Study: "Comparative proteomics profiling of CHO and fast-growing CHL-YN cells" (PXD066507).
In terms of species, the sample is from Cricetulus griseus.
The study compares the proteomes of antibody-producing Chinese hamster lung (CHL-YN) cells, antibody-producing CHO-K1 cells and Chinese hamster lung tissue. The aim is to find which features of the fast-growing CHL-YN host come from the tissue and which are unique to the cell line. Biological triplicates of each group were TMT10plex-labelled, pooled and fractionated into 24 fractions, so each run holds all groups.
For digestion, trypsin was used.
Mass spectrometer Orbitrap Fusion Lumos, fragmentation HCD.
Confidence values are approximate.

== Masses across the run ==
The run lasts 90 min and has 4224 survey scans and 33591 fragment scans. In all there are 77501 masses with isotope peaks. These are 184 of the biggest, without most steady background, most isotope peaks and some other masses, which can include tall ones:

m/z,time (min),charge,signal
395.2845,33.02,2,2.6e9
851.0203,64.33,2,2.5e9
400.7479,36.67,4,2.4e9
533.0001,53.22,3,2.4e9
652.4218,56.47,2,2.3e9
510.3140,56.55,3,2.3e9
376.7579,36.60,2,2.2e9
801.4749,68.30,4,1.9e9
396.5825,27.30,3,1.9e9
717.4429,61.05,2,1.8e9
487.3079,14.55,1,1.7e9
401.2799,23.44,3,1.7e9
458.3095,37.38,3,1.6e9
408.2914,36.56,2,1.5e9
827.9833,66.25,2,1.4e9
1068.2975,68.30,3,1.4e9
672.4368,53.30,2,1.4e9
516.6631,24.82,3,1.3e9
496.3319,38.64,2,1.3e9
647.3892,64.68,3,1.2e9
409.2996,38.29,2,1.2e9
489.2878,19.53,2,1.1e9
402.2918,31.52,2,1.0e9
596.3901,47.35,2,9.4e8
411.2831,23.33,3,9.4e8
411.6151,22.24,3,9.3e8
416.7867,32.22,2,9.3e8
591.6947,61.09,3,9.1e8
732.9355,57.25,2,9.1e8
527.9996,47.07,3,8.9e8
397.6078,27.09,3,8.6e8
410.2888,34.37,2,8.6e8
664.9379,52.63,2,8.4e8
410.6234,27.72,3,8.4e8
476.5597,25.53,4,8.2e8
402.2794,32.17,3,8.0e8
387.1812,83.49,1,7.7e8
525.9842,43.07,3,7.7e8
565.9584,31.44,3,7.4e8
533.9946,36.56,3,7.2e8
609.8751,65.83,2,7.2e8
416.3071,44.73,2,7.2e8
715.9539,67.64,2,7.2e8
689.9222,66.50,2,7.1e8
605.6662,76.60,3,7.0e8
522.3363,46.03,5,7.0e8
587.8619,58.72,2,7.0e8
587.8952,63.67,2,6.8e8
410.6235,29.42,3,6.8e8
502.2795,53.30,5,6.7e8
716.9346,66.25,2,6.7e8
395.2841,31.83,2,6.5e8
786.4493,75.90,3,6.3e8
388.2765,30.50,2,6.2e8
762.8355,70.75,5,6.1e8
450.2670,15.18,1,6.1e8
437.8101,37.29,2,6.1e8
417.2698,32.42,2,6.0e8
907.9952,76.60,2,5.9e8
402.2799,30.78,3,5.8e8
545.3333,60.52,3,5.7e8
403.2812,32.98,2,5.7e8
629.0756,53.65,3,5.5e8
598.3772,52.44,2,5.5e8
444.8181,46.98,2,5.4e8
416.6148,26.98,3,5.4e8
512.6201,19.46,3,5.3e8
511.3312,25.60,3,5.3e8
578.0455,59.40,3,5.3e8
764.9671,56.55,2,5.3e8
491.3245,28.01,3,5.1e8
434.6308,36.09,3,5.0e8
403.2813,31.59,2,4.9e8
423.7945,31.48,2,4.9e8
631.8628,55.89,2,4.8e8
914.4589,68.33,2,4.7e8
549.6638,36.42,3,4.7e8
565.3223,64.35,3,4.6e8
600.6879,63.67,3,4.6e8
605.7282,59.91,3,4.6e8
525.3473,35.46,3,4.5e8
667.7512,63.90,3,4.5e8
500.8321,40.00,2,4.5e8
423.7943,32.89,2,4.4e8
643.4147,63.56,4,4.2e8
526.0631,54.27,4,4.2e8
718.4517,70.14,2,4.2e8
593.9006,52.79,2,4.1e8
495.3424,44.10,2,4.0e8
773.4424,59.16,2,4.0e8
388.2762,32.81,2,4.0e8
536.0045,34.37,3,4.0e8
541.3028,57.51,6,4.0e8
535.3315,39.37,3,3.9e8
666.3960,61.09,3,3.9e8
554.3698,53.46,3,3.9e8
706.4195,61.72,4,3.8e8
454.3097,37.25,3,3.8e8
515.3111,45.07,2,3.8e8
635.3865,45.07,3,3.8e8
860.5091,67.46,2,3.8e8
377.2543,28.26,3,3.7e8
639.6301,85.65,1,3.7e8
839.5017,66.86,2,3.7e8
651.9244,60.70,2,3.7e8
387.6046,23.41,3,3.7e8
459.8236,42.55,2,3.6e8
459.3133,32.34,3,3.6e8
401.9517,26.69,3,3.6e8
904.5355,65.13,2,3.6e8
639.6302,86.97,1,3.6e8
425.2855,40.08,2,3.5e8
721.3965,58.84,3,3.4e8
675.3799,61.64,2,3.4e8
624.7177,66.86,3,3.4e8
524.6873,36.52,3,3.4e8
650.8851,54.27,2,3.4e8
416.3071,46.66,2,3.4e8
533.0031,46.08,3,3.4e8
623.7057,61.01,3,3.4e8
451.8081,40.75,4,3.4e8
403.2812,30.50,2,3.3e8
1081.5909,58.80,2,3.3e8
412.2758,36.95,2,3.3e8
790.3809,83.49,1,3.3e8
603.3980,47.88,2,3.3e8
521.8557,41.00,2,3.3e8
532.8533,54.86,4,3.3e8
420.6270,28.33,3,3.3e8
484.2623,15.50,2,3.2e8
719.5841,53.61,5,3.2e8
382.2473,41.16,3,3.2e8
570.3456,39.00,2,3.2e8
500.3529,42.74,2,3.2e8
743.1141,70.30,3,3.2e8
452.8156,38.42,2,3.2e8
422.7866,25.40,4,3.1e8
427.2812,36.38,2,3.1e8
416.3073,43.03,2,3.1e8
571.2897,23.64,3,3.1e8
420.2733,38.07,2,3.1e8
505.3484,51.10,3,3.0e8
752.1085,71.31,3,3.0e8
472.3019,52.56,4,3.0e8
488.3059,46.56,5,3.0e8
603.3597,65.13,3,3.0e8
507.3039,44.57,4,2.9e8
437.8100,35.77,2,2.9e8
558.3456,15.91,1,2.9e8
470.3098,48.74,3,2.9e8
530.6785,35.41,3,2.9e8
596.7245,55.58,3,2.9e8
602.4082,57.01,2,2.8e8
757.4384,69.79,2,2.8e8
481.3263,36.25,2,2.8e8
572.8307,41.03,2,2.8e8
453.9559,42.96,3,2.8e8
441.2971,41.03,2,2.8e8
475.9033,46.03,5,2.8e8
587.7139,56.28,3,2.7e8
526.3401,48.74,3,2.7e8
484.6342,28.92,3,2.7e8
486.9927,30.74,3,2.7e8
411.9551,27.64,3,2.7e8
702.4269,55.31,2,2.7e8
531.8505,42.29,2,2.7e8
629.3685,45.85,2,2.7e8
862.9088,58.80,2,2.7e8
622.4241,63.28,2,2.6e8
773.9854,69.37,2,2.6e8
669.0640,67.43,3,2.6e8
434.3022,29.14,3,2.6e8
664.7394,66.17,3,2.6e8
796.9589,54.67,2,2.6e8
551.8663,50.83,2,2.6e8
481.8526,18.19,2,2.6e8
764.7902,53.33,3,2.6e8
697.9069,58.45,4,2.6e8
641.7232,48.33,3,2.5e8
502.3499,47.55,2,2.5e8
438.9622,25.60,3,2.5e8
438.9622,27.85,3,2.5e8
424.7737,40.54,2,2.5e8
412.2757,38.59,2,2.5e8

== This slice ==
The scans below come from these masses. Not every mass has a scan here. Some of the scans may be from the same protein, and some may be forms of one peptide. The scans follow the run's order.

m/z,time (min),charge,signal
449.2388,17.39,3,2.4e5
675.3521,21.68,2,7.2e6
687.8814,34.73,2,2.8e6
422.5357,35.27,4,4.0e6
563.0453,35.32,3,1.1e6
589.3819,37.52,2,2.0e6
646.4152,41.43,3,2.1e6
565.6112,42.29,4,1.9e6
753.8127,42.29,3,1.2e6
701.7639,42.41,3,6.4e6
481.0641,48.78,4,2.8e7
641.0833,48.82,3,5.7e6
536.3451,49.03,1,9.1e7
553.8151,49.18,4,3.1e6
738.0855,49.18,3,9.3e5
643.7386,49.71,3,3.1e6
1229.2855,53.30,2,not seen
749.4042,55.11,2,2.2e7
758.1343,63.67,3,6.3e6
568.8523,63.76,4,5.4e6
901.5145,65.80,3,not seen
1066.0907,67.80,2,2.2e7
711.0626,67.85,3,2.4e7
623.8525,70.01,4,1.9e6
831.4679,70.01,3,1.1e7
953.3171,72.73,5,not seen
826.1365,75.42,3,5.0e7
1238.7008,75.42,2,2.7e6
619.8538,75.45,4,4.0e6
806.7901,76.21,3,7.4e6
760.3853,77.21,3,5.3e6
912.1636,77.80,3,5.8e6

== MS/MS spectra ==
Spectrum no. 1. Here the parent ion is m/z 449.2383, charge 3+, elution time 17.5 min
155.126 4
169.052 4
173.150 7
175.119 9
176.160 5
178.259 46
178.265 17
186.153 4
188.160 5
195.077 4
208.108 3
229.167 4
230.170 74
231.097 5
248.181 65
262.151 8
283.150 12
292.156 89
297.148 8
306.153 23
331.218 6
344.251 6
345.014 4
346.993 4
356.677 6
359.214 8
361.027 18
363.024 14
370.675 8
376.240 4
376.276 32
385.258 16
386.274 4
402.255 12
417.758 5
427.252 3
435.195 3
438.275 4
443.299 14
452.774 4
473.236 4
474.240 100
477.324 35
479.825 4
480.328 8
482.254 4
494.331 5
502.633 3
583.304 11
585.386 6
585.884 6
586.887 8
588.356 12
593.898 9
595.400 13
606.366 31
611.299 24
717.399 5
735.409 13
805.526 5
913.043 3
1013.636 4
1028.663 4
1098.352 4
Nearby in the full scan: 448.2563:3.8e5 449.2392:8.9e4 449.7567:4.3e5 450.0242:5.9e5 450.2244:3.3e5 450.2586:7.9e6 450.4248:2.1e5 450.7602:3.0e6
Identified fragments:
376.276	y1
477.324	y2
606.366	y3
735.409	y4
359.214	b1
474.240	b2
611.299	b3
306.153	b3 2+
370.675	b4 2+
435.195	b5 2+
588.356	y3-H2O
717.399	y4-H2O
297.148	b3-H2O 2+
331.218	a1
583.304	a3
230.170	cleaved tag
Peptide: (tmt)-EDHEETK(tmt), 99%
Source protein: Phosphate transporter (Slc20a1, Q9WTV2)

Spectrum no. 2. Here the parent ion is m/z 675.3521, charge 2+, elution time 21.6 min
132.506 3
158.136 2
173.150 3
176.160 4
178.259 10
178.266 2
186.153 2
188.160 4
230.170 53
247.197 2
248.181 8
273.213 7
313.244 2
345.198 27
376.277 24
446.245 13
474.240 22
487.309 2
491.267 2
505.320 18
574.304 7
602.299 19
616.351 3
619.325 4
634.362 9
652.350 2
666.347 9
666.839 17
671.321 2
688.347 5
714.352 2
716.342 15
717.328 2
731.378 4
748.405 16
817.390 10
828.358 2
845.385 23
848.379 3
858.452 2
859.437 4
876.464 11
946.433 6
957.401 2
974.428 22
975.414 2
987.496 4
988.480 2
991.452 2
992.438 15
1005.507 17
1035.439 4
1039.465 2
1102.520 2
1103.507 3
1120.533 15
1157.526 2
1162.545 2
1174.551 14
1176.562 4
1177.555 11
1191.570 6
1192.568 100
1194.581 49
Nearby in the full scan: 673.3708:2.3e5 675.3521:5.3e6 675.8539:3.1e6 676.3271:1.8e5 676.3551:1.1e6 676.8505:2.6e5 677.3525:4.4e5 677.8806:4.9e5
Identified fragments:
376.277	y1
505.320	y2
634.362	y3
748.405	y4
876.464	y5
1005.507	y6
345.198	b1
474.240	b2
602.299	b3
716.342	b4
845.385	b5
974.428	b6
487.309	y2-H2O
616.351	y3-H2O
731.378	y4-NH3
858.452	y5-H2O
859.437	y5-NH3
987.496	y6-H2O
988.480	y6-NH3
828.358	b5-NH3
957.401	b6-NH3
446.245	a2
574.304	a3
688.347	a4
817.390	a5
946.433	a6
666.347	prec-H2O 2+
666.839	prec-NH3 2+
230.170	cleaved tag
Peptide: (tmt)-DEQNEEK(tmt), 99%
Source protein: Myosin-9 (Myh9, A0A3L7I2J9)

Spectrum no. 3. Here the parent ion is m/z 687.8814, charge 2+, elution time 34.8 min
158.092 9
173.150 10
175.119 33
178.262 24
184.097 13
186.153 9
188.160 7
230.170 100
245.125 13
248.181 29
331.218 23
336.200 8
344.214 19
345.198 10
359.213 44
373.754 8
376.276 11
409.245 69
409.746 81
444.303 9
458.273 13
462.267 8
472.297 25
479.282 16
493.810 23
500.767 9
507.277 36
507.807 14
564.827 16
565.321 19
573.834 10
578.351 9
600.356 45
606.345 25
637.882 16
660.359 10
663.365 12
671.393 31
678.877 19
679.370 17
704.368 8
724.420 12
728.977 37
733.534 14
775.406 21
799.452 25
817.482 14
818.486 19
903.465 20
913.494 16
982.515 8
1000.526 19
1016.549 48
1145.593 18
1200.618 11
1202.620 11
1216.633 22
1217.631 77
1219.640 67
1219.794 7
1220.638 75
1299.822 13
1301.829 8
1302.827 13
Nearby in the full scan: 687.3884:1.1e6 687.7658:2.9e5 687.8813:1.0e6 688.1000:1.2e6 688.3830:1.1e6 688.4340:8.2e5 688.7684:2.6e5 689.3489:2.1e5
Identified fragments:
175.119	y1
462.267	y4
704.368	y6
775.406	y7
903.465	y8
1016.549	y9
359.213	b1
472.297	b2
600.356	b3
671.393	b4
799.452	b5
913.494	b6
1000.526	b7
158.092	y1-NH3
245.125	y2-NH3
982.515	b7-H2O
331.218	a1
444.303	a2
678.877	prec-H2O 2+
679.370	prec-NH3 2+
230.170	cleaved tag
Peptide: (tmt)-ELQAQNSLSR, 99%
Source protein: N-acetyl-D-glucosamine kinase (Nagk, A0A8C2L9W5)

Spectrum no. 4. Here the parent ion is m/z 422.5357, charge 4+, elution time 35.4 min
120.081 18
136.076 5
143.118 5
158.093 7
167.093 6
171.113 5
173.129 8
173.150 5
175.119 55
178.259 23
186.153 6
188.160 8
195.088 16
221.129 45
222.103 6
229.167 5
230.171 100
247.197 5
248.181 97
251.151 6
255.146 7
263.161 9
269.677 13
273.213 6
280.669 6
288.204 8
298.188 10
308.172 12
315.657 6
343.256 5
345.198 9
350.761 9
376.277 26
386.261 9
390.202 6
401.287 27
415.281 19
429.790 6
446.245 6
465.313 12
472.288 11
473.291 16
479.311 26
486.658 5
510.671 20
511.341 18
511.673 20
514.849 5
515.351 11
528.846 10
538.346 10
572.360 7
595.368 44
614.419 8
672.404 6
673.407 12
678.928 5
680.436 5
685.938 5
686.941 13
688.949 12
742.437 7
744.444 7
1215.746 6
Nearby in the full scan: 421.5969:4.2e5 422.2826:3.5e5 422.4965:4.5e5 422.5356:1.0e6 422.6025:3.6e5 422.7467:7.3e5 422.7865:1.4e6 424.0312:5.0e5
Identified fragments:
175.119	y1
429.790	y5 2+
343.256	b1
350.761	b2 2+
415.281	b3 2+
479.311	b4 2+
528.846	b5 2+
158.093	y1-NH3
515.351	y2-NH3
614.419	y3-NH3
230.171	cleaved tag
Peptide: (tmt)-LK(tmt)EQVVK(tmt)R, 99%
Source protein: aldose reductase (Akr1b1, G3HH30)

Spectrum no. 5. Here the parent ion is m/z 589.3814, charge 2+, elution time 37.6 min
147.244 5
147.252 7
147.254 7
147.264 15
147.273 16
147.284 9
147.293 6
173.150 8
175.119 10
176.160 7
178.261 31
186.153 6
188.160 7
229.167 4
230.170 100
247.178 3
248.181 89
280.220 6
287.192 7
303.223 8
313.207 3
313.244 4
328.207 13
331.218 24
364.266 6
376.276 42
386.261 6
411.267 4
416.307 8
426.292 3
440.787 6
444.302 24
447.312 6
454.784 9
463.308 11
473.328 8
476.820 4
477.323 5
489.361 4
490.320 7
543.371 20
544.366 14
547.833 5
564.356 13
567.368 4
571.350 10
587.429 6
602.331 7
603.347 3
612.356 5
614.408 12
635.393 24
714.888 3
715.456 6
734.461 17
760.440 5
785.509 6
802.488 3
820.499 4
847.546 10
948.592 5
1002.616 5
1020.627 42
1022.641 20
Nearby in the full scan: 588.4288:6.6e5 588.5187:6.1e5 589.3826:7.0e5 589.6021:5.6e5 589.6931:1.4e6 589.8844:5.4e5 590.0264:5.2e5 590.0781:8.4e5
Identified fragments:
376.276	y1
463.308	y2
564.356	y3
635.393	y4
734.461	y5
847.546	y6
331.218	b1
444.302	b2
543.371	b3
614.408	b4
715.456	b5
802.488	b6
426.292	b2-H2O
303.223	a1
416.307	a2
230.170	cleaved tag
Peptide: (tmt)-TIVATSK(tmt), 99%
Source protein: Platelet endothelial cell adhesion molecule (A0A8C2MRE2)

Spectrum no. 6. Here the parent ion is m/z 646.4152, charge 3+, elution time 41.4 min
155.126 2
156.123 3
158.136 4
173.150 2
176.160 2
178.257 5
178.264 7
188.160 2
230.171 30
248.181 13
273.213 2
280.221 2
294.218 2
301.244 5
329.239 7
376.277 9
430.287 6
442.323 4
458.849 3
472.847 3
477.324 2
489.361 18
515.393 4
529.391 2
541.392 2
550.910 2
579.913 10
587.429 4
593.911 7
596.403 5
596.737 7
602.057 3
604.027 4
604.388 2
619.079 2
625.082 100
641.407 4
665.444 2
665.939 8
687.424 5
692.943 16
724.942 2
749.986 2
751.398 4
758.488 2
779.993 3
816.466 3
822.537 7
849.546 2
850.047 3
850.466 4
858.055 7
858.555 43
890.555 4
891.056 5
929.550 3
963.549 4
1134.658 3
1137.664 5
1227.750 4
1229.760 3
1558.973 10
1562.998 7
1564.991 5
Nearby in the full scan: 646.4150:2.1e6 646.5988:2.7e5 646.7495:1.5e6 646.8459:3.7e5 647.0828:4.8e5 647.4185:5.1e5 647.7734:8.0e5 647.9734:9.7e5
Identified fragments:
376.277	y1
489.361	y2
604.388	y3
587.429	b1
294.218	b1 2+
472.847	b2 2+
529.391	b3 2+
593.911	b4 2+
724.942	b6 2+
687.424	y4-CH4SO
816.466	y5-CH4SO
929.550	y6-CH4SO
625.082	prec-CH4SO 3+
230.171	cleaved tag
Peptide: (tmt)-K(tmt)K(tmt)LEM(ox)DLK(tmt), 90%
Source protein: Myosin-9 (Myh9, A0A3L7I2J9)

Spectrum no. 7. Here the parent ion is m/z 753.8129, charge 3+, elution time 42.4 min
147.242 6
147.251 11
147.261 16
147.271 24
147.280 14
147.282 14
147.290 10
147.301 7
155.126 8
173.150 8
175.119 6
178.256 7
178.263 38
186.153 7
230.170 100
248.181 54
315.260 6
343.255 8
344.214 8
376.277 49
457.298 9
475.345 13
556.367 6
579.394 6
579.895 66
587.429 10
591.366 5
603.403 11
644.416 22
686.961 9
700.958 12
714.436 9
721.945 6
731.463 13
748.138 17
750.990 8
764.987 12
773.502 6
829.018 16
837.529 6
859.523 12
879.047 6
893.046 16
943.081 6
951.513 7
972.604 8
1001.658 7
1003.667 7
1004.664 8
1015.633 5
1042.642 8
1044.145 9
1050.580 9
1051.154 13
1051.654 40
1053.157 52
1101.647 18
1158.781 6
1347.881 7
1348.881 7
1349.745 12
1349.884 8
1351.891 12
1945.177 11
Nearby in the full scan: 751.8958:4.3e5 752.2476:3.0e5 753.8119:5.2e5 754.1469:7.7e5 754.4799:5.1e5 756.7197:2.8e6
Identified fragments:
376.277	y1
475.345	y2
603.403	y3
731.463	y4
859.523	y5
972.604	y6
1101.647	y7
587.429	b1
1158.781	b4
579.895	b4 2+
644.416	b5 2+
700.958	b6 2+
764.987	b7 2+
829.018	b8 2+
893.046	b9 2+
714.436	y4-NH3
748.138	prec-NH3 3+
230.170	cleaved tag
Peptide: (tmt)-K(tmt)K(tmt)VDELQQQVK(tmt), 99%
Source protein: Golgin subfamily A member 5 (Golga5, G3I1H4)

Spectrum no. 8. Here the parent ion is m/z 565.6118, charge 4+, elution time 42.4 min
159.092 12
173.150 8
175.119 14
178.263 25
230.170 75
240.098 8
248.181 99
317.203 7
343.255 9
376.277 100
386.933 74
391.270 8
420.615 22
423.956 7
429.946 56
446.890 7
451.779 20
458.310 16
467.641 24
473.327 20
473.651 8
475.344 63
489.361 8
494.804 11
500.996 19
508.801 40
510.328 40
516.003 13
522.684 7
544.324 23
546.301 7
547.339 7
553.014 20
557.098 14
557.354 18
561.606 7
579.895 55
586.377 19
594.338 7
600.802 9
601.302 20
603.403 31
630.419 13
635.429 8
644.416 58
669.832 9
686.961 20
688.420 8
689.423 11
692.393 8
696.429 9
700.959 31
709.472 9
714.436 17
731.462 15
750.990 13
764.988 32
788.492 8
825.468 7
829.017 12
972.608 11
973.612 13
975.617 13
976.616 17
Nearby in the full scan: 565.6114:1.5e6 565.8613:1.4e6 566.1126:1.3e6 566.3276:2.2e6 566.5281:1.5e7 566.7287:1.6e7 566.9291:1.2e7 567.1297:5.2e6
The same neutral mass as scan 7, at another charge and at about the same time. Shared peaks include scan 7's b6 2+, b7 2+, b8 2+, y1, y2, y3, y4 and y6.
Identified fragments:
376.277	y1
475.344	y2
603.403	y3
731.462	y4
972.608	y6
579.895	b4 2+
386.933	b4 3+
644.416	b5 2+
429.946	b5 3+
700.959	b6 2+
467.641	b6 3+
764.988	b7 2+
510.328	b7 3+
829.017	b8 2+
553.014	b8 3+
586.377	y3-NH3
714.436	y4-NH3
230.170	cleaved tag
Peptide: (tmt)-K(tmt)K(tmt)VDELQQQVK(tmt), 99%
Source protein: Golgin subfamily A member 5 (Golga5, G3I1H4)

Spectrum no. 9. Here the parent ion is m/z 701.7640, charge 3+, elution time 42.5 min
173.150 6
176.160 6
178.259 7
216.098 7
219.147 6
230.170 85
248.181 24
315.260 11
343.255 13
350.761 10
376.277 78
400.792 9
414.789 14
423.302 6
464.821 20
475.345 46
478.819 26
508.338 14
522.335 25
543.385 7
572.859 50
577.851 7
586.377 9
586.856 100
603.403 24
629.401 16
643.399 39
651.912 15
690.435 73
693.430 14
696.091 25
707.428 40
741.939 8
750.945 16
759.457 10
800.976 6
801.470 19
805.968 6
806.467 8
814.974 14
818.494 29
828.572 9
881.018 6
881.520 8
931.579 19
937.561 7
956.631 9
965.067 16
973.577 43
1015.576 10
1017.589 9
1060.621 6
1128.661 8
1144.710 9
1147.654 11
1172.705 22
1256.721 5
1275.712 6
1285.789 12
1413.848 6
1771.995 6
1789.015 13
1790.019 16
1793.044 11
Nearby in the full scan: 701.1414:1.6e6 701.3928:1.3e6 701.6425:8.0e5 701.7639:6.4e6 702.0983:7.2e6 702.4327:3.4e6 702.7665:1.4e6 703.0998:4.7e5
Identified fragments:
376.277	y1
475.345	y2
603.403	y3
690.435	y4
818.494	y5
931.579	y6
1060.621	y7
1147.654	y8
1275.712	y9
881.018	y11 2+
343.255	b1
350.761	b2 2+
828.572	b3
414.789	b3 2+
956.631	b4
478.819	b4 2+
522.335	b5 2+
1172.705	b6
586.856	b6 2+
1285.789	b7
643.399	b7 2+
1413.848	b8
707.428	b8 2+
750.945	b9 2+
814.974	b10 2+
586.377	y3-NH3
801.470	y5-NH3
577.851	b6-H2O 2+
741.939	b9-H2O 2+
805.968	b10-H2O 2+
806.467	b10-NH3 2+
315.260	a1
1144.710	a6
696.091	prec-NH3 3+
216.098	internal-QS
230.170	cleaved tag
881.520	y11 2+ iso1
Peptide: (tmt)-LK(tmt)QQSELQSQVK(tmt), 99%
Source protein: LIM zinc-binding domain-containing Nebulette isoform X2 (Nebulette, A0A9J7JVT0)

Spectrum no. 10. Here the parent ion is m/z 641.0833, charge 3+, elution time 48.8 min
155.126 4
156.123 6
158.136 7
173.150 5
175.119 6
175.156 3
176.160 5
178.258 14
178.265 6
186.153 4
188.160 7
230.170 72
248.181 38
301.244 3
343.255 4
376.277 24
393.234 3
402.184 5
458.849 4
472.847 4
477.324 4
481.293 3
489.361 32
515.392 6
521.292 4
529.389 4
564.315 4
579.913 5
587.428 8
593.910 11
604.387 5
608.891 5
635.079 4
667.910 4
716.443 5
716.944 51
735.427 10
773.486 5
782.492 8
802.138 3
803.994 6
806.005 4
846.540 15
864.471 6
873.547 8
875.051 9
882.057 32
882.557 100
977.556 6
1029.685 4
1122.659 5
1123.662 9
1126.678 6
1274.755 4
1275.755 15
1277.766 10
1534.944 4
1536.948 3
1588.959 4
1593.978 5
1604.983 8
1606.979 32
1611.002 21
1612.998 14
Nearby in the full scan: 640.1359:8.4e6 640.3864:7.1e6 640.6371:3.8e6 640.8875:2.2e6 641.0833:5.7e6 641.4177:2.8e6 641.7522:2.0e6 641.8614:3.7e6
Compared with scan 6, the neutral mass is about 16.00 Da lighter. Shared peaks include that scan's b1, b2 2+, b3 2+, b4 2+, y1, y2 and y3. Shifted by that mass, divided by the ion's charge: that scan's b6 2+ to 716.944.
Identified fragments:
376.277	y1
489.361	y2
604.387	y3
735.427	y4
864.471	y5
977.556	y6
667.910	y7 2+
587.428	b1
472.847	b2 2+
529.389	b3 2+
593.910	b4 2+
716.944	b6 2+
773.486	b7 2+
635.079	prec-H2O 3+
230.170	cleaved tag
Peptide: (tmt)-K(tmt)K(tmt)LEMDLK(tmt), 99%
Source protein: Myosin-9 (Myh9, A0A3L7I2J9)

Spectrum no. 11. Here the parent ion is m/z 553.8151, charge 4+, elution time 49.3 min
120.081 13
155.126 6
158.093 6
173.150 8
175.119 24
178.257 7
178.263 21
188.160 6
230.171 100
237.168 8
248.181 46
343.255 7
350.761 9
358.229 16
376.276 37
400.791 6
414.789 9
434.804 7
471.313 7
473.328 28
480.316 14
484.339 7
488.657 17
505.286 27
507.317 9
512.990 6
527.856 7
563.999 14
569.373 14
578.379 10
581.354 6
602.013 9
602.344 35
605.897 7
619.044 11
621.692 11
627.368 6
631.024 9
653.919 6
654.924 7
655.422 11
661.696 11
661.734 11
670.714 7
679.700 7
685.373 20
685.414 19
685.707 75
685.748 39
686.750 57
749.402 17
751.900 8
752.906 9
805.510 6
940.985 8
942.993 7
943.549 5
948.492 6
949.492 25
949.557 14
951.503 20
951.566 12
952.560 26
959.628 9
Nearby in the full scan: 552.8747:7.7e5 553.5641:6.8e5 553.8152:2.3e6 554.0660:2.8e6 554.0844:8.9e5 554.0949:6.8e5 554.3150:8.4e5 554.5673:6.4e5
Identified fragments:
175.119	y1
505.286	y6 2+
343.255	b1
350.761	b2 2+
414.789	b3 2+
602.344	b6 2+
563.999	b8 3+
602.013	b9 3+
631.024	b10 3+
158.093	y1-NH3
120.081	F immonium
230.171	cleaved tag
Peptide: (tmt)-LK(tmt)QMEDEK(tmt)NSFR, 99%
Source protein: Myosin-9 (Myh9, A0A3L7I2J9)

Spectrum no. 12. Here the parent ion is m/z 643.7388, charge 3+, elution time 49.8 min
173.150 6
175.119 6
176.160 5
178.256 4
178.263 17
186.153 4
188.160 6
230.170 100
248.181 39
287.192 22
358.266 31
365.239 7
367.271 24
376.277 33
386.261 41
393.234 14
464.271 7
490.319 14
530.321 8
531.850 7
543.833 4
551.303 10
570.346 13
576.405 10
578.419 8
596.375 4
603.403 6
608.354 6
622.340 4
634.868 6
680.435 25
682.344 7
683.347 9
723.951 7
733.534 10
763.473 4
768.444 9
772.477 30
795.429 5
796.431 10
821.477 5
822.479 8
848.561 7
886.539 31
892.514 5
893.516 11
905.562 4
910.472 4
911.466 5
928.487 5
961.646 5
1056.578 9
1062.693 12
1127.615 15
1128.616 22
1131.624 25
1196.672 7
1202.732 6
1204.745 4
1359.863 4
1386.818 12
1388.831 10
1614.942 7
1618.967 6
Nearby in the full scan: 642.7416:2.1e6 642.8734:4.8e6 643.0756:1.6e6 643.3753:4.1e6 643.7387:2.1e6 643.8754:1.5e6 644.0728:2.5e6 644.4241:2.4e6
Identified fragments:
376.277	y1
733.534	y2
367.271	y2 2+
848.561	y3
961.646	y4
1062.693	y5
531.850	y5 2+
1359.863	y8
680.435	y8 2+
723.951	y9 2+
772.477	y10 2+
287.192	b1
386.261	b2
570.346	b4
768.444	b6
1196.672	b10
763.473	y10-H2O 2+
358.266	a2
230.170	cleaved tag
Peptide: (tmt)-GVPSPTVTLDK(tmt)K(tmt), 99%
Source protein: Platelet endothelial cell adhesion molecule (A0A8C2MRE2)
Further peaks fit a co-eluting peptide: (tmt)-YASMINK(tmt) (2+, m/z 642.87): b2 464.271, y2 490.319, b3 551.303, y3 603.403, b4 682.344, b5 795.429, y5 821.477, y6 892.514

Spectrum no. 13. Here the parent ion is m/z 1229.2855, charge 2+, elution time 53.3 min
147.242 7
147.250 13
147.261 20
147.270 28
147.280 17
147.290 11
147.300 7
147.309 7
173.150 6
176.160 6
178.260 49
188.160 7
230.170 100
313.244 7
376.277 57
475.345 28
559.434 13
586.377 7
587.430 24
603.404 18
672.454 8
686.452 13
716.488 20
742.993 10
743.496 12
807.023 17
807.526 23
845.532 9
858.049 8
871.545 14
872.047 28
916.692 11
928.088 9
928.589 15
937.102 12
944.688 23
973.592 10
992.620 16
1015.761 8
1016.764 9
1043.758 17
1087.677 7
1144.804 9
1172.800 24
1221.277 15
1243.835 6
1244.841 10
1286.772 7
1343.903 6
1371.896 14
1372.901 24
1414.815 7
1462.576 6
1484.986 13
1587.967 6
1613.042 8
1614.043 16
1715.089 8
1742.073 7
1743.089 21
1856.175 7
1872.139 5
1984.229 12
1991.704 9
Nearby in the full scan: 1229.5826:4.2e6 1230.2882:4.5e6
Identified fragments:
376.277	y1
475.345	y2
603.404	y3
716.488	y4
845.532	y5
973.592	y6
1414.815	y10
587.430	b1
944.688	b2
1043.758	b3
1172.800	b4
1243.835	b5
1371.896	b6
686.452	b6 2+
1484.986	b7
742.993	b7 2+
1613.042	b8
807.023	b8 2+
1742.073	b9
871.545	b9 2+
928.088	b10 2+
586.377	y3-NH3
559.434	a1
916.692	a2
1015.761	a3
1144.804	a4
1343.903	a6
230.170	cleaved tag
743.496	b7 2+ iso1
807.526	b8 2+ iso1
872.047	b9 2+ iso1
928.589	b10 2+ iso1
1016.764	a3 iso1
1244.841	b5 iso1
Peptide: (tmt)-K(tmt)K(tmt)VEAQLQELQVK(tmt), 99%
Source protein: Myosin-9 (Myh9, A0A3L7I2J9)

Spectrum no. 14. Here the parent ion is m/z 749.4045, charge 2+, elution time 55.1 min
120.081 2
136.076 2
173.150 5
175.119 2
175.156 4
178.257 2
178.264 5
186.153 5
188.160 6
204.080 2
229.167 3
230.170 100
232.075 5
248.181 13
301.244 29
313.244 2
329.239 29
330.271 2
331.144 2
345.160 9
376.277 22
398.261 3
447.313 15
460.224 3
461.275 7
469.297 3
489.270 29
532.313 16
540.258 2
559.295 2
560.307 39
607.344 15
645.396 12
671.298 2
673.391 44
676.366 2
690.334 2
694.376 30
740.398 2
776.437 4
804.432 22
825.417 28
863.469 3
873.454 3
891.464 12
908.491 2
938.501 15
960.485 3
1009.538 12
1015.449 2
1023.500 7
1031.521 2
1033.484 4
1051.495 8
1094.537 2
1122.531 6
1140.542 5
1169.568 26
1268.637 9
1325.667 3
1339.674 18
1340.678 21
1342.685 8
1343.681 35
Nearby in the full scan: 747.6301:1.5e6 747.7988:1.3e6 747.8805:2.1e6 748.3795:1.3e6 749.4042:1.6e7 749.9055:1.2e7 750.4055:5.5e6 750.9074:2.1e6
Identified fragments:
376.277	y1
447.313	y2
607.344	y3
694.376	y4
825.417	y5
938.501	y6
1009.538	y7
1169.568	y8
329.239	b1
489.270	b2
560.307	b3
673.391	b4
804.432	b5
891.464	b6
1051.495	b7
1122.531	b8
676.366	y4-H2O
873.454	b6-H2O
1033.484	b7-H2O
301.244	a1
461.275	a2
532.313	a3
645.396	a4
776.437	a5
863.469	a6
1023.500	a7
1094.537	a8
740.398	prec-H2O 2+
204.080	internal-C(cam)A-CO
232.075	internal-C(cam)A
345.160	internal-C(cam)AL
230.170	cleaved tag
Peptide: (tmt)-VC(cam)ALMSC(cam)AK(tmt), 99%
Source protein: aldose reductase (Akr1b1, G3HH30)

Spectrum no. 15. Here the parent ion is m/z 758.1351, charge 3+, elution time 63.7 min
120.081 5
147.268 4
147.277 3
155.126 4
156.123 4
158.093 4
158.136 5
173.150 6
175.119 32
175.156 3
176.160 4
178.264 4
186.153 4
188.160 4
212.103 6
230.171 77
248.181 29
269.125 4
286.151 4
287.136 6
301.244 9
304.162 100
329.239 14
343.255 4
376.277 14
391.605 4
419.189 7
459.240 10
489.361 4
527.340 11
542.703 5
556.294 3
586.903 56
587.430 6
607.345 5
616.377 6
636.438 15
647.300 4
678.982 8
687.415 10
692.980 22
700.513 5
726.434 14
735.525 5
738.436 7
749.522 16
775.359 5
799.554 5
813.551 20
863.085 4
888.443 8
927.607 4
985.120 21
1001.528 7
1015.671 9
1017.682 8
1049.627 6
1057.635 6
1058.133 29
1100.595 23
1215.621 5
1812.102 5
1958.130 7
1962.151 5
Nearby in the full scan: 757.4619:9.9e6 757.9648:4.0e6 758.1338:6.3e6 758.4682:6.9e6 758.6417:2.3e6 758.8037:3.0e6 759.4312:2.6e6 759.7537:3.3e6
Identified fragments:
175.119	y1
304.162	y2
419.189	y3
647.300	y5
775.359	y6
888.443	y7
1001.528	y8
1100.595	y9
1215.621	y10
587.430	b1
700.513	b2
586.903	b4 2+
636.438	b5 2+
692.980	b6 2+
749.522	b7 2+
813.551	b8 2+
863.085	b9 2+
927.607	b10 2+
985.120	b11 2+
158.093	y1-NH3
286.151	y2-H2O
287.136	y2-NH3
230.171	cleaved tag
Peptide: (tmt)-K(tmt)LK(tmt)DVLLQVEDER, 99%
Source protein: Myosin-9 (Myh9, A0A3L7I2J9)

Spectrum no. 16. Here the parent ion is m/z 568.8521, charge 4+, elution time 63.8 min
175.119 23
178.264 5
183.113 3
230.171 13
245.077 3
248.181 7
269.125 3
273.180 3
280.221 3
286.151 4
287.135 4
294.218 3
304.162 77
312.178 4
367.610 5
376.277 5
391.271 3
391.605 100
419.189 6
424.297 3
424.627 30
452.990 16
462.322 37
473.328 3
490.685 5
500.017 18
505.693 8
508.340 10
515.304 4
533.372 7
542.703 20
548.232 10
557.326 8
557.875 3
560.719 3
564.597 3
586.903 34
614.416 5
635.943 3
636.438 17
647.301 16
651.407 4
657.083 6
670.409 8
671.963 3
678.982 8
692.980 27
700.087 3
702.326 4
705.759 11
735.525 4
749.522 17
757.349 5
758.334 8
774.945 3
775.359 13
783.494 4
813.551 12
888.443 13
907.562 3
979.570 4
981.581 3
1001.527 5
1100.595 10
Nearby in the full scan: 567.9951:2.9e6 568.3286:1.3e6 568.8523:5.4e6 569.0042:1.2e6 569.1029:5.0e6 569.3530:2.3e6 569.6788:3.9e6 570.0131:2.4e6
Same neutral mass as scan 15, at another charge and at about the same time. Recurring here: scan 15's y1, y2, y3, y5, y6, y7, y8 and y9.
Identified fragments:
175.119	y1
304.162	y2
419.189	y3
548.232	y4
647.301	y5
775.359	y6
888.443	y7
1001.527	y8
1100.595	y9
294.218	b1 2+
586.903	b4 2+
391.605	b4 3+
636.438	b5 2+
424.627	b5 3+
692.980	b6 2+
462.322	b6 3+
749.522	b7 2+
500.017	b7 3+
813.551	b8 2+
542.703	b8 3+
657.083	b11 3+
286.151	y2-H2O
287.135	y2-NH3
757.349	y6-H2O
758.334	y6-NH3
564.597	prec-NH3 4+
245.077	internal-ED
230.171	cleaved tag
Peptide: (tmt)-K(tmt)LK(tmt)DVLLQVEDER, 99%
Source protein: Myosin-9 (Myh9, A0A3L7I2J9)

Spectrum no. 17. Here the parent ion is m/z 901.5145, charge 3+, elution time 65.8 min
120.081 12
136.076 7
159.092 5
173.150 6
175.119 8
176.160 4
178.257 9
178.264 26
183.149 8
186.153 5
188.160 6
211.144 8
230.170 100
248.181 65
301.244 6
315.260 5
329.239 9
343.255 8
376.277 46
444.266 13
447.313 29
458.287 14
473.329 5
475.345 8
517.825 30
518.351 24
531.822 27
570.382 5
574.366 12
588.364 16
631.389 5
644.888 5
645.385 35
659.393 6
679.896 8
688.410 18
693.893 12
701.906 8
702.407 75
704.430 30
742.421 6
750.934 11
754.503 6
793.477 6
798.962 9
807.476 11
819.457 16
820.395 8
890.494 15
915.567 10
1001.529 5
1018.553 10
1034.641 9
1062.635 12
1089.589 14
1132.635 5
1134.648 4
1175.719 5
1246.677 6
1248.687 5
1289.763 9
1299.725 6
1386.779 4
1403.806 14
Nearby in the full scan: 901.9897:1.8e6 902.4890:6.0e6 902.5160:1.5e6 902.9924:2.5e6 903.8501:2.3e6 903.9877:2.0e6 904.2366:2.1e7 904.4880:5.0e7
Identified fragments:
376.277	y1
447.313	y2
518.351	y3
704.430	y4
819.457	y5
890.494	y6
1018.553	y7
1089.589	y8
1299.725	y10
329.239	b1
444.266	b2
915.567	b4
458.287	b4 2+
1062.635	b5
531.822	b5 2+
1175.719	b6
588.364	b6 2+
1289.763	b7
645.385	b7 2+
1403.806	b8
702.407	b8 2+
750.934	b9 2+
807.476	b10 2+
1001.529	y7-NH3
1386.779	b8-NH3
693.893	b8-NH3 2+
742.421	b9-NH3 2+
798.962	b10-NH3 2+
301.244	a1
1034.641	a5
183.149	internal-PL-CO
211.144	internal-PL
120.081	F immonium
159.092	W immonium
230.170	cleaved tag
Peptide: (tmt)-VDK(tmt)NFINNPLAQADWAAK(tmt), 99%
Source protein: Myosin-9 (Myh9, A0A3L7I2J9)

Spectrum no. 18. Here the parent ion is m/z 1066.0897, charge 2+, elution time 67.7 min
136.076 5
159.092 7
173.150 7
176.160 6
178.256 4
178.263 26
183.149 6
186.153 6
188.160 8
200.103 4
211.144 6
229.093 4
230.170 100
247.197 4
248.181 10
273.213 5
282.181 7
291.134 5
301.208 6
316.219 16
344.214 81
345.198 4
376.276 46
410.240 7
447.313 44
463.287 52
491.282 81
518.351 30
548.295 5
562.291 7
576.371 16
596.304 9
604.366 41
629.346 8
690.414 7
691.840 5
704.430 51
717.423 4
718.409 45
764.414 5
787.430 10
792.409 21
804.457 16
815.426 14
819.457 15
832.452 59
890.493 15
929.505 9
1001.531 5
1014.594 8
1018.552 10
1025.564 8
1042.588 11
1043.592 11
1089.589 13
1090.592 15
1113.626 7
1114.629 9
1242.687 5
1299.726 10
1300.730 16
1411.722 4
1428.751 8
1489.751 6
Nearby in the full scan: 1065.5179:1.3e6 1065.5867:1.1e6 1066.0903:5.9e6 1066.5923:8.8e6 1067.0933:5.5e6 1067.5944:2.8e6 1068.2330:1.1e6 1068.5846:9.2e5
Against scan 17, this peptide measures about 571.36 Da lighter. Shared peaks include scan 17's y2, y3, y4, y5, y6, y7, y8 and y10. Shifted by that mass: scan 17's b4 to 344.214 (b1 here), b5 to 491.282 (b2 here), b6 to 604.366 (b3 here), b7 to 718.409 (b4 here), b8 to 832.452 (b5 here).
Identified fragments:
376.276	y1
447.313	y2
518.351	y3
704.430	y4
819.457	y5
890.493	y6
1018.552	y7
1089.589	y8
1299.726	y10
764.414	y12 2+
344.214	b1
491.282	b2
604.366	b3
718.409	b4
832.452	b5
929.505	b6
1042.588	b7
1113.626	b8
1001.531	y7-NH3
815.426	b5-NH3
1025.564	b7-NH3
316.219	a1
463.287	a2
576.371	a3
690.414	a4
804.457	a5
1014.594	a7
183.149	internal-PL-CO
200.103	internal-AQ
211.144	internal-PL
229.093	internal-NN
282.181	internal-PLA
410.240	internal-PLAQ
596.304	internal-PLAQAD
159.092	W immonium
230.170	cleaved tag
1043.592	b7 iso1
1090.592	y8 iso1
1114.629	b8 iso1
Peptide: (tmt)-NFINNPLAQADWAAK(tmt), 99%
Source protein: Myosin-9 (Myh9, A0A3L7I2J9)

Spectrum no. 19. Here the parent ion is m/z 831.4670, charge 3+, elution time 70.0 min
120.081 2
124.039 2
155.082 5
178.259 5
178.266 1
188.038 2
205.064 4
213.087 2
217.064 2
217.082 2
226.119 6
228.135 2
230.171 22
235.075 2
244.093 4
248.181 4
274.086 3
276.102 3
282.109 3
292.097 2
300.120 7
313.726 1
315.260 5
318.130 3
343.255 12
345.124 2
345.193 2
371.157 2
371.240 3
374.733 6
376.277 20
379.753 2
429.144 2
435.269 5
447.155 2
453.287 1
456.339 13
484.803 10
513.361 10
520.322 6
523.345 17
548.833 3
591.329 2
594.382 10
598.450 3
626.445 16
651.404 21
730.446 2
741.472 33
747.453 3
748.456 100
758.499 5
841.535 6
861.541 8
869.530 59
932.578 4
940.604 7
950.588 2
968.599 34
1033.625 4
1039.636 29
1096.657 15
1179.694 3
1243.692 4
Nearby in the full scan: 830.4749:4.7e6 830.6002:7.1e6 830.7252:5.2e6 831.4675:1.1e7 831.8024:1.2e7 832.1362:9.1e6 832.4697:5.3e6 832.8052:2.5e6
Identified fragments:
376.277	y1
523.345	y2
594.382	y3
651.404	y4
748.456	y5
374.733	y5 2+
861.541	y6
932.578	y7
1033.625	y8
343.255	b1
456.339	b2
513.361	b3
626.445	b4
741.472	b5
869.530	b6
968.599	b7
1039.636	b8
1096.657	b9
1243.692	b10
950.588	b7-H2O
1179.694	b10-CH4SO
315.260	a1
598.450	a4
841.535	a6
940.604	a7
155.082	internal-PG
205.064	internal-GM(ox)
217.064	internal-M(ox)S-H2O
217.082	internal-SE
226.119	internal-PGA
228.135	internal-QV
235.075	internal-M(ox)S
244.093	internal-DQ
274.086	internal-GM(ox)S-H2O
276.102	internal-AGM(ox)
292.097	internal-GM(ox)S
300.120	internal-SET-H2O
318.130	internal-SET
120.081	F immonium
230.171	cleaved tag
Peptide: (tmt)-IIGLDQVAGM(ox)SETALPGAFK(tmt), 99%
Source protein: Myosin-9 (Myh9, A0A3L7I2J9)

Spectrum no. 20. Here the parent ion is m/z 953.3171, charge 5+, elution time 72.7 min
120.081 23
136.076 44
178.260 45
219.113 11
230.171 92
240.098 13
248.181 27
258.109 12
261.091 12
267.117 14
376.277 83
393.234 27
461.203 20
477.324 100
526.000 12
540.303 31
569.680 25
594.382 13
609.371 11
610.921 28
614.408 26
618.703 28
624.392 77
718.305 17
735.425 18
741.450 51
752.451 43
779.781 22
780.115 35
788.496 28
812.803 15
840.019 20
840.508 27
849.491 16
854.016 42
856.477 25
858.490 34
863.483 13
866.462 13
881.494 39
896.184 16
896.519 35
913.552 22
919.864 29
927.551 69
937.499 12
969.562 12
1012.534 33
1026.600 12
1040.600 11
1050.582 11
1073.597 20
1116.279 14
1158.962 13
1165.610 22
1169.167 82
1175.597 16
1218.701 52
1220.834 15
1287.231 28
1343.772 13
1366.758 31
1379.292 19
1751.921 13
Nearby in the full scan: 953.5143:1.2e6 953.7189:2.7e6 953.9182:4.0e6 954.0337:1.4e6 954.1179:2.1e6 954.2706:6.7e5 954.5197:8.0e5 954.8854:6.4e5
Identified fragments:
376.277	y1
477.324	y2
624.392	y3
752.451	y4
881.494	y5
1012.534	y6
1175.597	y7
1220.834	b4
610.921	b4 2+
788.496	b8 2+
526.000	b8 3+
854.016	b9 2+
569.680	b9 3+
927.551	b10 2+
618.703	b10 3+
1026.600	b12 2+
1169.167	b15 2+
779.781	b15 3+
1218.701	b16 2+
812.803	b16 3+
1287.231	b17 2+
858.490	b17 3+
1343.772	b18 2+
896.184	b18 3+
1379.292	b19 2+
919.864	b19 3+
1116.279	b24 3+
1158.962	b25 3+
735.425	y4-NH3
863.483	y5-H2O
240.098	internal-EQ-H2O
258.109	internal-EQ
261.091	internal-ME
461.203	internal-PFTD
718.305	internal-PFTDEQ
120.081	F immonium
136.076	Y immonium
230.171	cleaved tag
780.115	b15 3+ iso1
896.519	b18 3+ iso1
Peptide: (tmt)-K(tmt)YLK(tmt)PSGNMFPTIGDVHLAPFTDEQLYMEQFTK(tmt), 99%
Source protein: Histone-arginine methyltransferase CARM1 (Carm1, A0A8C2MYC8)

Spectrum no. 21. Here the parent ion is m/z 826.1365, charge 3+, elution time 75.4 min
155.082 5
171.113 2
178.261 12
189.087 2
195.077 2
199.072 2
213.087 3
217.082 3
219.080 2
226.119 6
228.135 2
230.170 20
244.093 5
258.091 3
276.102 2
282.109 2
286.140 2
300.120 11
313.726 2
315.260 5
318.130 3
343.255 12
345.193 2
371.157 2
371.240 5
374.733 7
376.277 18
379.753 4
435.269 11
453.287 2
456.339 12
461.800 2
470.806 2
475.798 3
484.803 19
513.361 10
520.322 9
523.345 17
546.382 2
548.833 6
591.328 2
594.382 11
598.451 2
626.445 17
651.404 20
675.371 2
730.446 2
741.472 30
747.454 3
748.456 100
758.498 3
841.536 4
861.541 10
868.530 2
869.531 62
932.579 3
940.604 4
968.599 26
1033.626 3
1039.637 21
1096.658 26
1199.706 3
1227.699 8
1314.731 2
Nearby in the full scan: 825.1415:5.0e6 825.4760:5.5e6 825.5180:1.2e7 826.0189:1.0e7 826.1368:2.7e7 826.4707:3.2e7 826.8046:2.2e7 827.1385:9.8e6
Compared with scan 19, the neutral mass is about 15.99 Da lighter. Shared peaks include scan 19's y2, y3, y4, y5, y5 2+, y6, y7 and y8. Shifted by that mass: scan 19's b10 to 1227.699.
Identified fragments:
376.277	y1
523.345	y2
594.382	y3
651.404	y4
748.456	y5
374.733	y5 2+
861.541	y6
932.579	y7
1033.626	y8
343.255	b1
456.339	b2
513.361	b3
626.445	b4
741.472	b5
869.531	b6
968.599	b7
1039.637	b8
1096.658	b9
1227.699	b10
1314.731	b11
315.260	a1
598.451	a4
841.536	a6
940.604	a7
1199.706	a10
155.082	internal-PG
171.113	internal-IG
189.087	internal-SE-CO
199.072	internal-SE-H2O
217.082	internal-SE
219.080	internal-MS
226.119	internal-PGA
228.135	internal-QV
244.093	internal-DQ
258.091	internal-GMS-H2O
276.102	internal-GMS
286.140	internal-GLD
300.120	internal-SET-H2O
318.130	internal-SET
230.170	cleaved tag
Peptide: (tmt)-IIGLDQVAGMSETALPGAFK(tmt), 99%
Source protein: Myosin-9 (Myh9, A0A3L7I2J9)

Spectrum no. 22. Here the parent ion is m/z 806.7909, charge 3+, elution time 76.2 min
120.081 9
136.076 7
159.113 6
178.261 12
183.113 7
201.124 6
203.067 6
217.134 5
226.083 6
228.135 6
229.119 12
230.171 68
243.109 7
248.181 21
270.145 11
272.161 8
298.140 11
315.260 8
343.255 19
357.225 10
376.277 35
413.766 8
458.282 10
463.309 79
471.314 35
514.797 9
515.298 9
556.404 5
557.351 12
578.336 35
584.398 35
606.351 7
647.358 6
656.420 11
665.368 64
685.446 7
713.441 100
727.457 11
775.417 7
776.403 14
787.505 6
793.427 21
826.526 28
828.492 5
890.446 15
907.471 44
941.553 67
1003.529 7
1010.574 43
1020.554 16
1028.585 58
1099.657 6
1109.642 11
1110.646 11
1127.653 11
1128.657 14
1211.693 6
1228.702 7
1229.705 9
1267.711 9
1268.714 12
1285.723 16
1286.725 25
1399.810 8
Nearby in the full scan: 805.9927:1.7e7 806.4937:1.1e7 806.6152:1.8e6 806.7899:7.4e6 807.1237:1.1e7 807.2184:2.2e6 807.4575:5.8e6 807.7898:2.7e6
Identified fragments:
376.277	y1
463.309	y2
578.336	y3
665.368	y4
793.427	y5
907.471	y6
1020.554	y7
343.255	b1
471.314	b2
584.398	b3
713.441	b4
826.526	b5
941.553	b6
1028.585	b7
1127.653	b8
1228.702	b9
1285.723	b10
647.358	y4-H2O
775.417	y5-H2O
776.403	y5-NH3
890.446	y6-NH3
1003.529	y7-NH3
1010.574	b7-H2O
1109.642	b8-H2O
1267.711	b10-H2O
315.260	a1
556.404	a3
685.446	a4
1099.657	a8
183.113	internal-VT-H2O
201.124	internal-VT
203.067	internal-DS
228.135	internal-LN
229.119	internal-LD
243.109	internal-NQ
272.161	internal-TGL
230.171	cleaved tag
1110.646	b8-H2O iso1
1128.657	b8 iso1
1229.705	b9 iso1
1268.714	b10-H2O iso1
1286.725	b10 iso1
Peptide: (tmt)-LQLELDSVTGLLNQSDSK(tmt), 99%
Source protein: Myosin-9 (Myh9, A0A3L7I2J9)

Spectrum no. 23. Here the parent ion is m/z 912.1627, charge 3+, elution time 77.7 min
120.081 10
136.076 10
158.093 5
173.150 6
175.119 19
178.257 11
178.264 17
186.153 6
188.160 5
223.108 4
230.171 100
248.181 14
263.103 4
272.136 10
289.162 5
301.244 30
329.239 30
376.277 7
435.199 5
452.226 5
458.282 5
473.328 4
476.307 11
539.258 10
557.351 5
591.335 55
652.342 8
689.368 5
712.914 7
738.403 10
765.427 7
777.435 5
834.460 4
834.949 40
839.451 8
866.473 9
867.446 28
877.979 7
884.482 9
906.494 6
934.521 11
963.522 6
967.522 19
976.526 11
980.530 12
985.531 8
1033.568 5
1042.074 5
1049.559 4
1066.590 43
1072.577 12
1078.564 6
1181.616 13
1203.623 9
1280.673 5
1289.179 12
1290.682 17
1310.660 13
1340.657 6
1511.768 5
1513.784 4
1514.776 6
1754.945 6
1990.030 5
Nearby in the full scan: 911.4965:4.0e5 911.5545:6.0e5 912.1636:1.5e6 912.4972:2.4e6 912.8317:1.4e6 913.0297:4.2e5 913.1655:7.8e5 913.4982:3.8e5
Identified fragments:
175.119	y1
289.162	y2
452.226	y3
539.258	y4
652.342	y5
765.427	y6
866.473	y7
967.522	y8
1066.590	y9
1181.616	y10
1310.660	y11
834.460	y12 2+
1754.945	y13
877.979	y13 2+
934.521	y14 2+
1072.577	y16 2+
1203.623	y18 2+
329.239	b1
476.307	b2
591.335	b3
738.403	b4
867.446	b5
980.530	b6
712.914	b8 2+
777.435	b9 2+
834.949	b10 2+
884.482	b11 2+
985.531	b13 2+
1042.074	b14 2+
1280.673	b18 2+
158.093	y1-NH3
272.136	y2-NH3
435.199	y3-NH3
1049.559	b7-H2O
976.526	b13-H2O 2+
1033.568	b14-NH3 2+
301.244	a1
839.451	a5
906.494	prec-NH3 3+
263.103	internal-FD
689.368	internal-SK(tmt)ED
120.081	F immonium
136.076	Y immonium
230.171	cleaved tag
Peptide: (tmt)-VFDFELSK(tmt)EDVTTLLSYNR, 99%
Source protein: aldose reductase (Akr1b1, G3HH30)

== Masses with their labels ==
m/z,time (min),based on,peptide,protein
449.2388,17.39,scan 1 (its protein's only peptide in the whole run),(tmt)-EDHEETK(tmt),Slc20a1 (rests on one peptide)
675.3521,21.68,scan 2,(tmt)-DEQNEEK(tmt),Myh9
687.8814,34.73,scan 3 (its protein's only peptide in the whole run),(tmt)-ELQAQNSLSR,Nagk (rests on one peptide)
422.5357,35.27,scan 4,(tmt)-LK(tmt)EQVVK(tmt)R,Akr1b1
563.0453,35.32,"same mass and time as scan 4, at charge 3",(tmt)-LK(tmt)EQVVK(tmt)R,Akr1b1
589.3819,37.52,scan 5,(tmt)-TIVATSK(tmt),Platelet endothelial cell adhesion molecule (A0A8C2MRE2)
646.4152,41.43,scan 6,(tmt)-K(tmt)K(tmt)LEM(ox)DLK(tmt),Myh9
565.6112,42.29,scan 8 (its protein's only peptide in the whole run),(tmt)-K(tmt)K(tmt)VDELQQQVK(tmt),Golga5 (rests on one peptide)
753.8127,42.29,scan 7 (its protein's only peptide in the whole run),(tmt)-K(tmt)K(tmt)VDELQQQVK(tmt),Golga5 (rests on one peptide)
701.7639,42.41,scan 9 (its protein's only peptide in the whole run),(tmt)-LK(tmt)QQSELQSQVK(tmt),Nebulette (rests on one peptide)
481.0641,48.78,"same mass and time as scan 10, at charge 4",(tmt)-K(tmt)K(tmt)LEMDLK(tmt),Myh9
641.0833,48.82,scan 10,(tmt)-K(tmt)K(tmt)LEMDLK(tmt),Myh9
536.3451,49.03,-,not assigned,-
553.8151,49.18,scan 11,(tmt)-LK(tmt)QMEDEK(tmt)NSFR,Myh9
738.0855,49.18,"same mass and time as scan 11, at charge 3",(tmt)-LK(tmt)QMEDEK(tmt)NSFR,Myh9
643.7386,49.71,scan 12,(tmt)-GVPSPTVTLDK(tmt)K(tmt),Platelet endothelial cell adhesion molecule (A0A8C2MRE2)
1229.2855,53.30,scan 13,(tmt)-K(tmt)K(tmt)VEAQLQELQVK(tmt),Myh9
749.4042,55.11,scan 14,(tmt)-VC(cam)ALMSC(cam)AK(tmt),Akr1b1
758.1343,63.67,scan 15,(tmt)-K(tmt)LK(tmt)DVLLQVEDER,Myh9
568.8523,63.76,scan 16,(tmt)-K(tmt)LK(tmt)DVLLQVEDER,Myh9
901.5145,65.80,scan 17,(tmt)-VDK(tmt)NFINNPLAQADWAAK(tmt),Myh9
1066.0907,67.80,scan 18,(tmt)-NFINNPLAQADWAAK(tmt),Myh9
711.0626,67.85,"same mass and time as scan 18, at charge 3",(tmt)-NFINNPLAQADWAAK(tmt),Myh9
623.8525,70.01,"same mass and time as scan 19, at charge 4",(tmt)-IIGLDQVAGM(ox)SETALPGAFK(tmt),Myh9
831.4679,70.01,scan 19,(tmt)-IIGLDQVAGM(ox)SETALPGAFK(tmt),Myh9
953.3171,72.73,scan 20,(tmt)-K(tmt)YLK(tmt)PSGNMFPTIGDVHLAPFTDEQLYMEQFTK(tmt),Carm1
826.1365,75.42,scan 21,(tmt)-IIGLDQVAGMSETALPGAFK(tmt),Myh9
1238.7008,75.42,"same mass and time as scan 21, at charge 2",(tmt)-IIGLDQVAGMSETALPGAFK(tmt),Myh9
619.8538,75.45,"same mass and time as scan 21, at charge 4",(tmt)-IIGLDQVAGMSETALPGAFK(tmt),Myh9
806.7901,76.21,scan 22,(tmt)-LQLELDSVTGLLNQSDSK(tmt),Myh9
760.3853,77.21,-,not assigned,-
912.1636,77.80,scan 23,(tmt)-VFDFELSK(tmt)EDVTTLLSYNR,Akr1b1

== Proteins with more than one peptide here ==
- Scans 2, 6, 10, 11, 13, 15, 16, 17, 18, 19, 21 and 22: 9 peptides of Myosin-9 (Myh9, A0A3L7I2J9). These scans cover residues 12-29, 618-637, 1248-1260, 1278-1295, 1331-1342, 1577-1583, 1613-1620 and 1843-1855 of its 1960 residues.
- Scans 4, 14 and 23: 3 peptides of aldose reductase (Akr1b1, G3HH30). These scans cover residues 63-70, 276-294 and 298-306 of its 316 residues.
- Scans 5 and 12: 2 peptides of Platelet endothelial cell adhesion molecule (A0A8C2MRE2). These scans cover residues 119-130 and 266-272 of its 725 residues.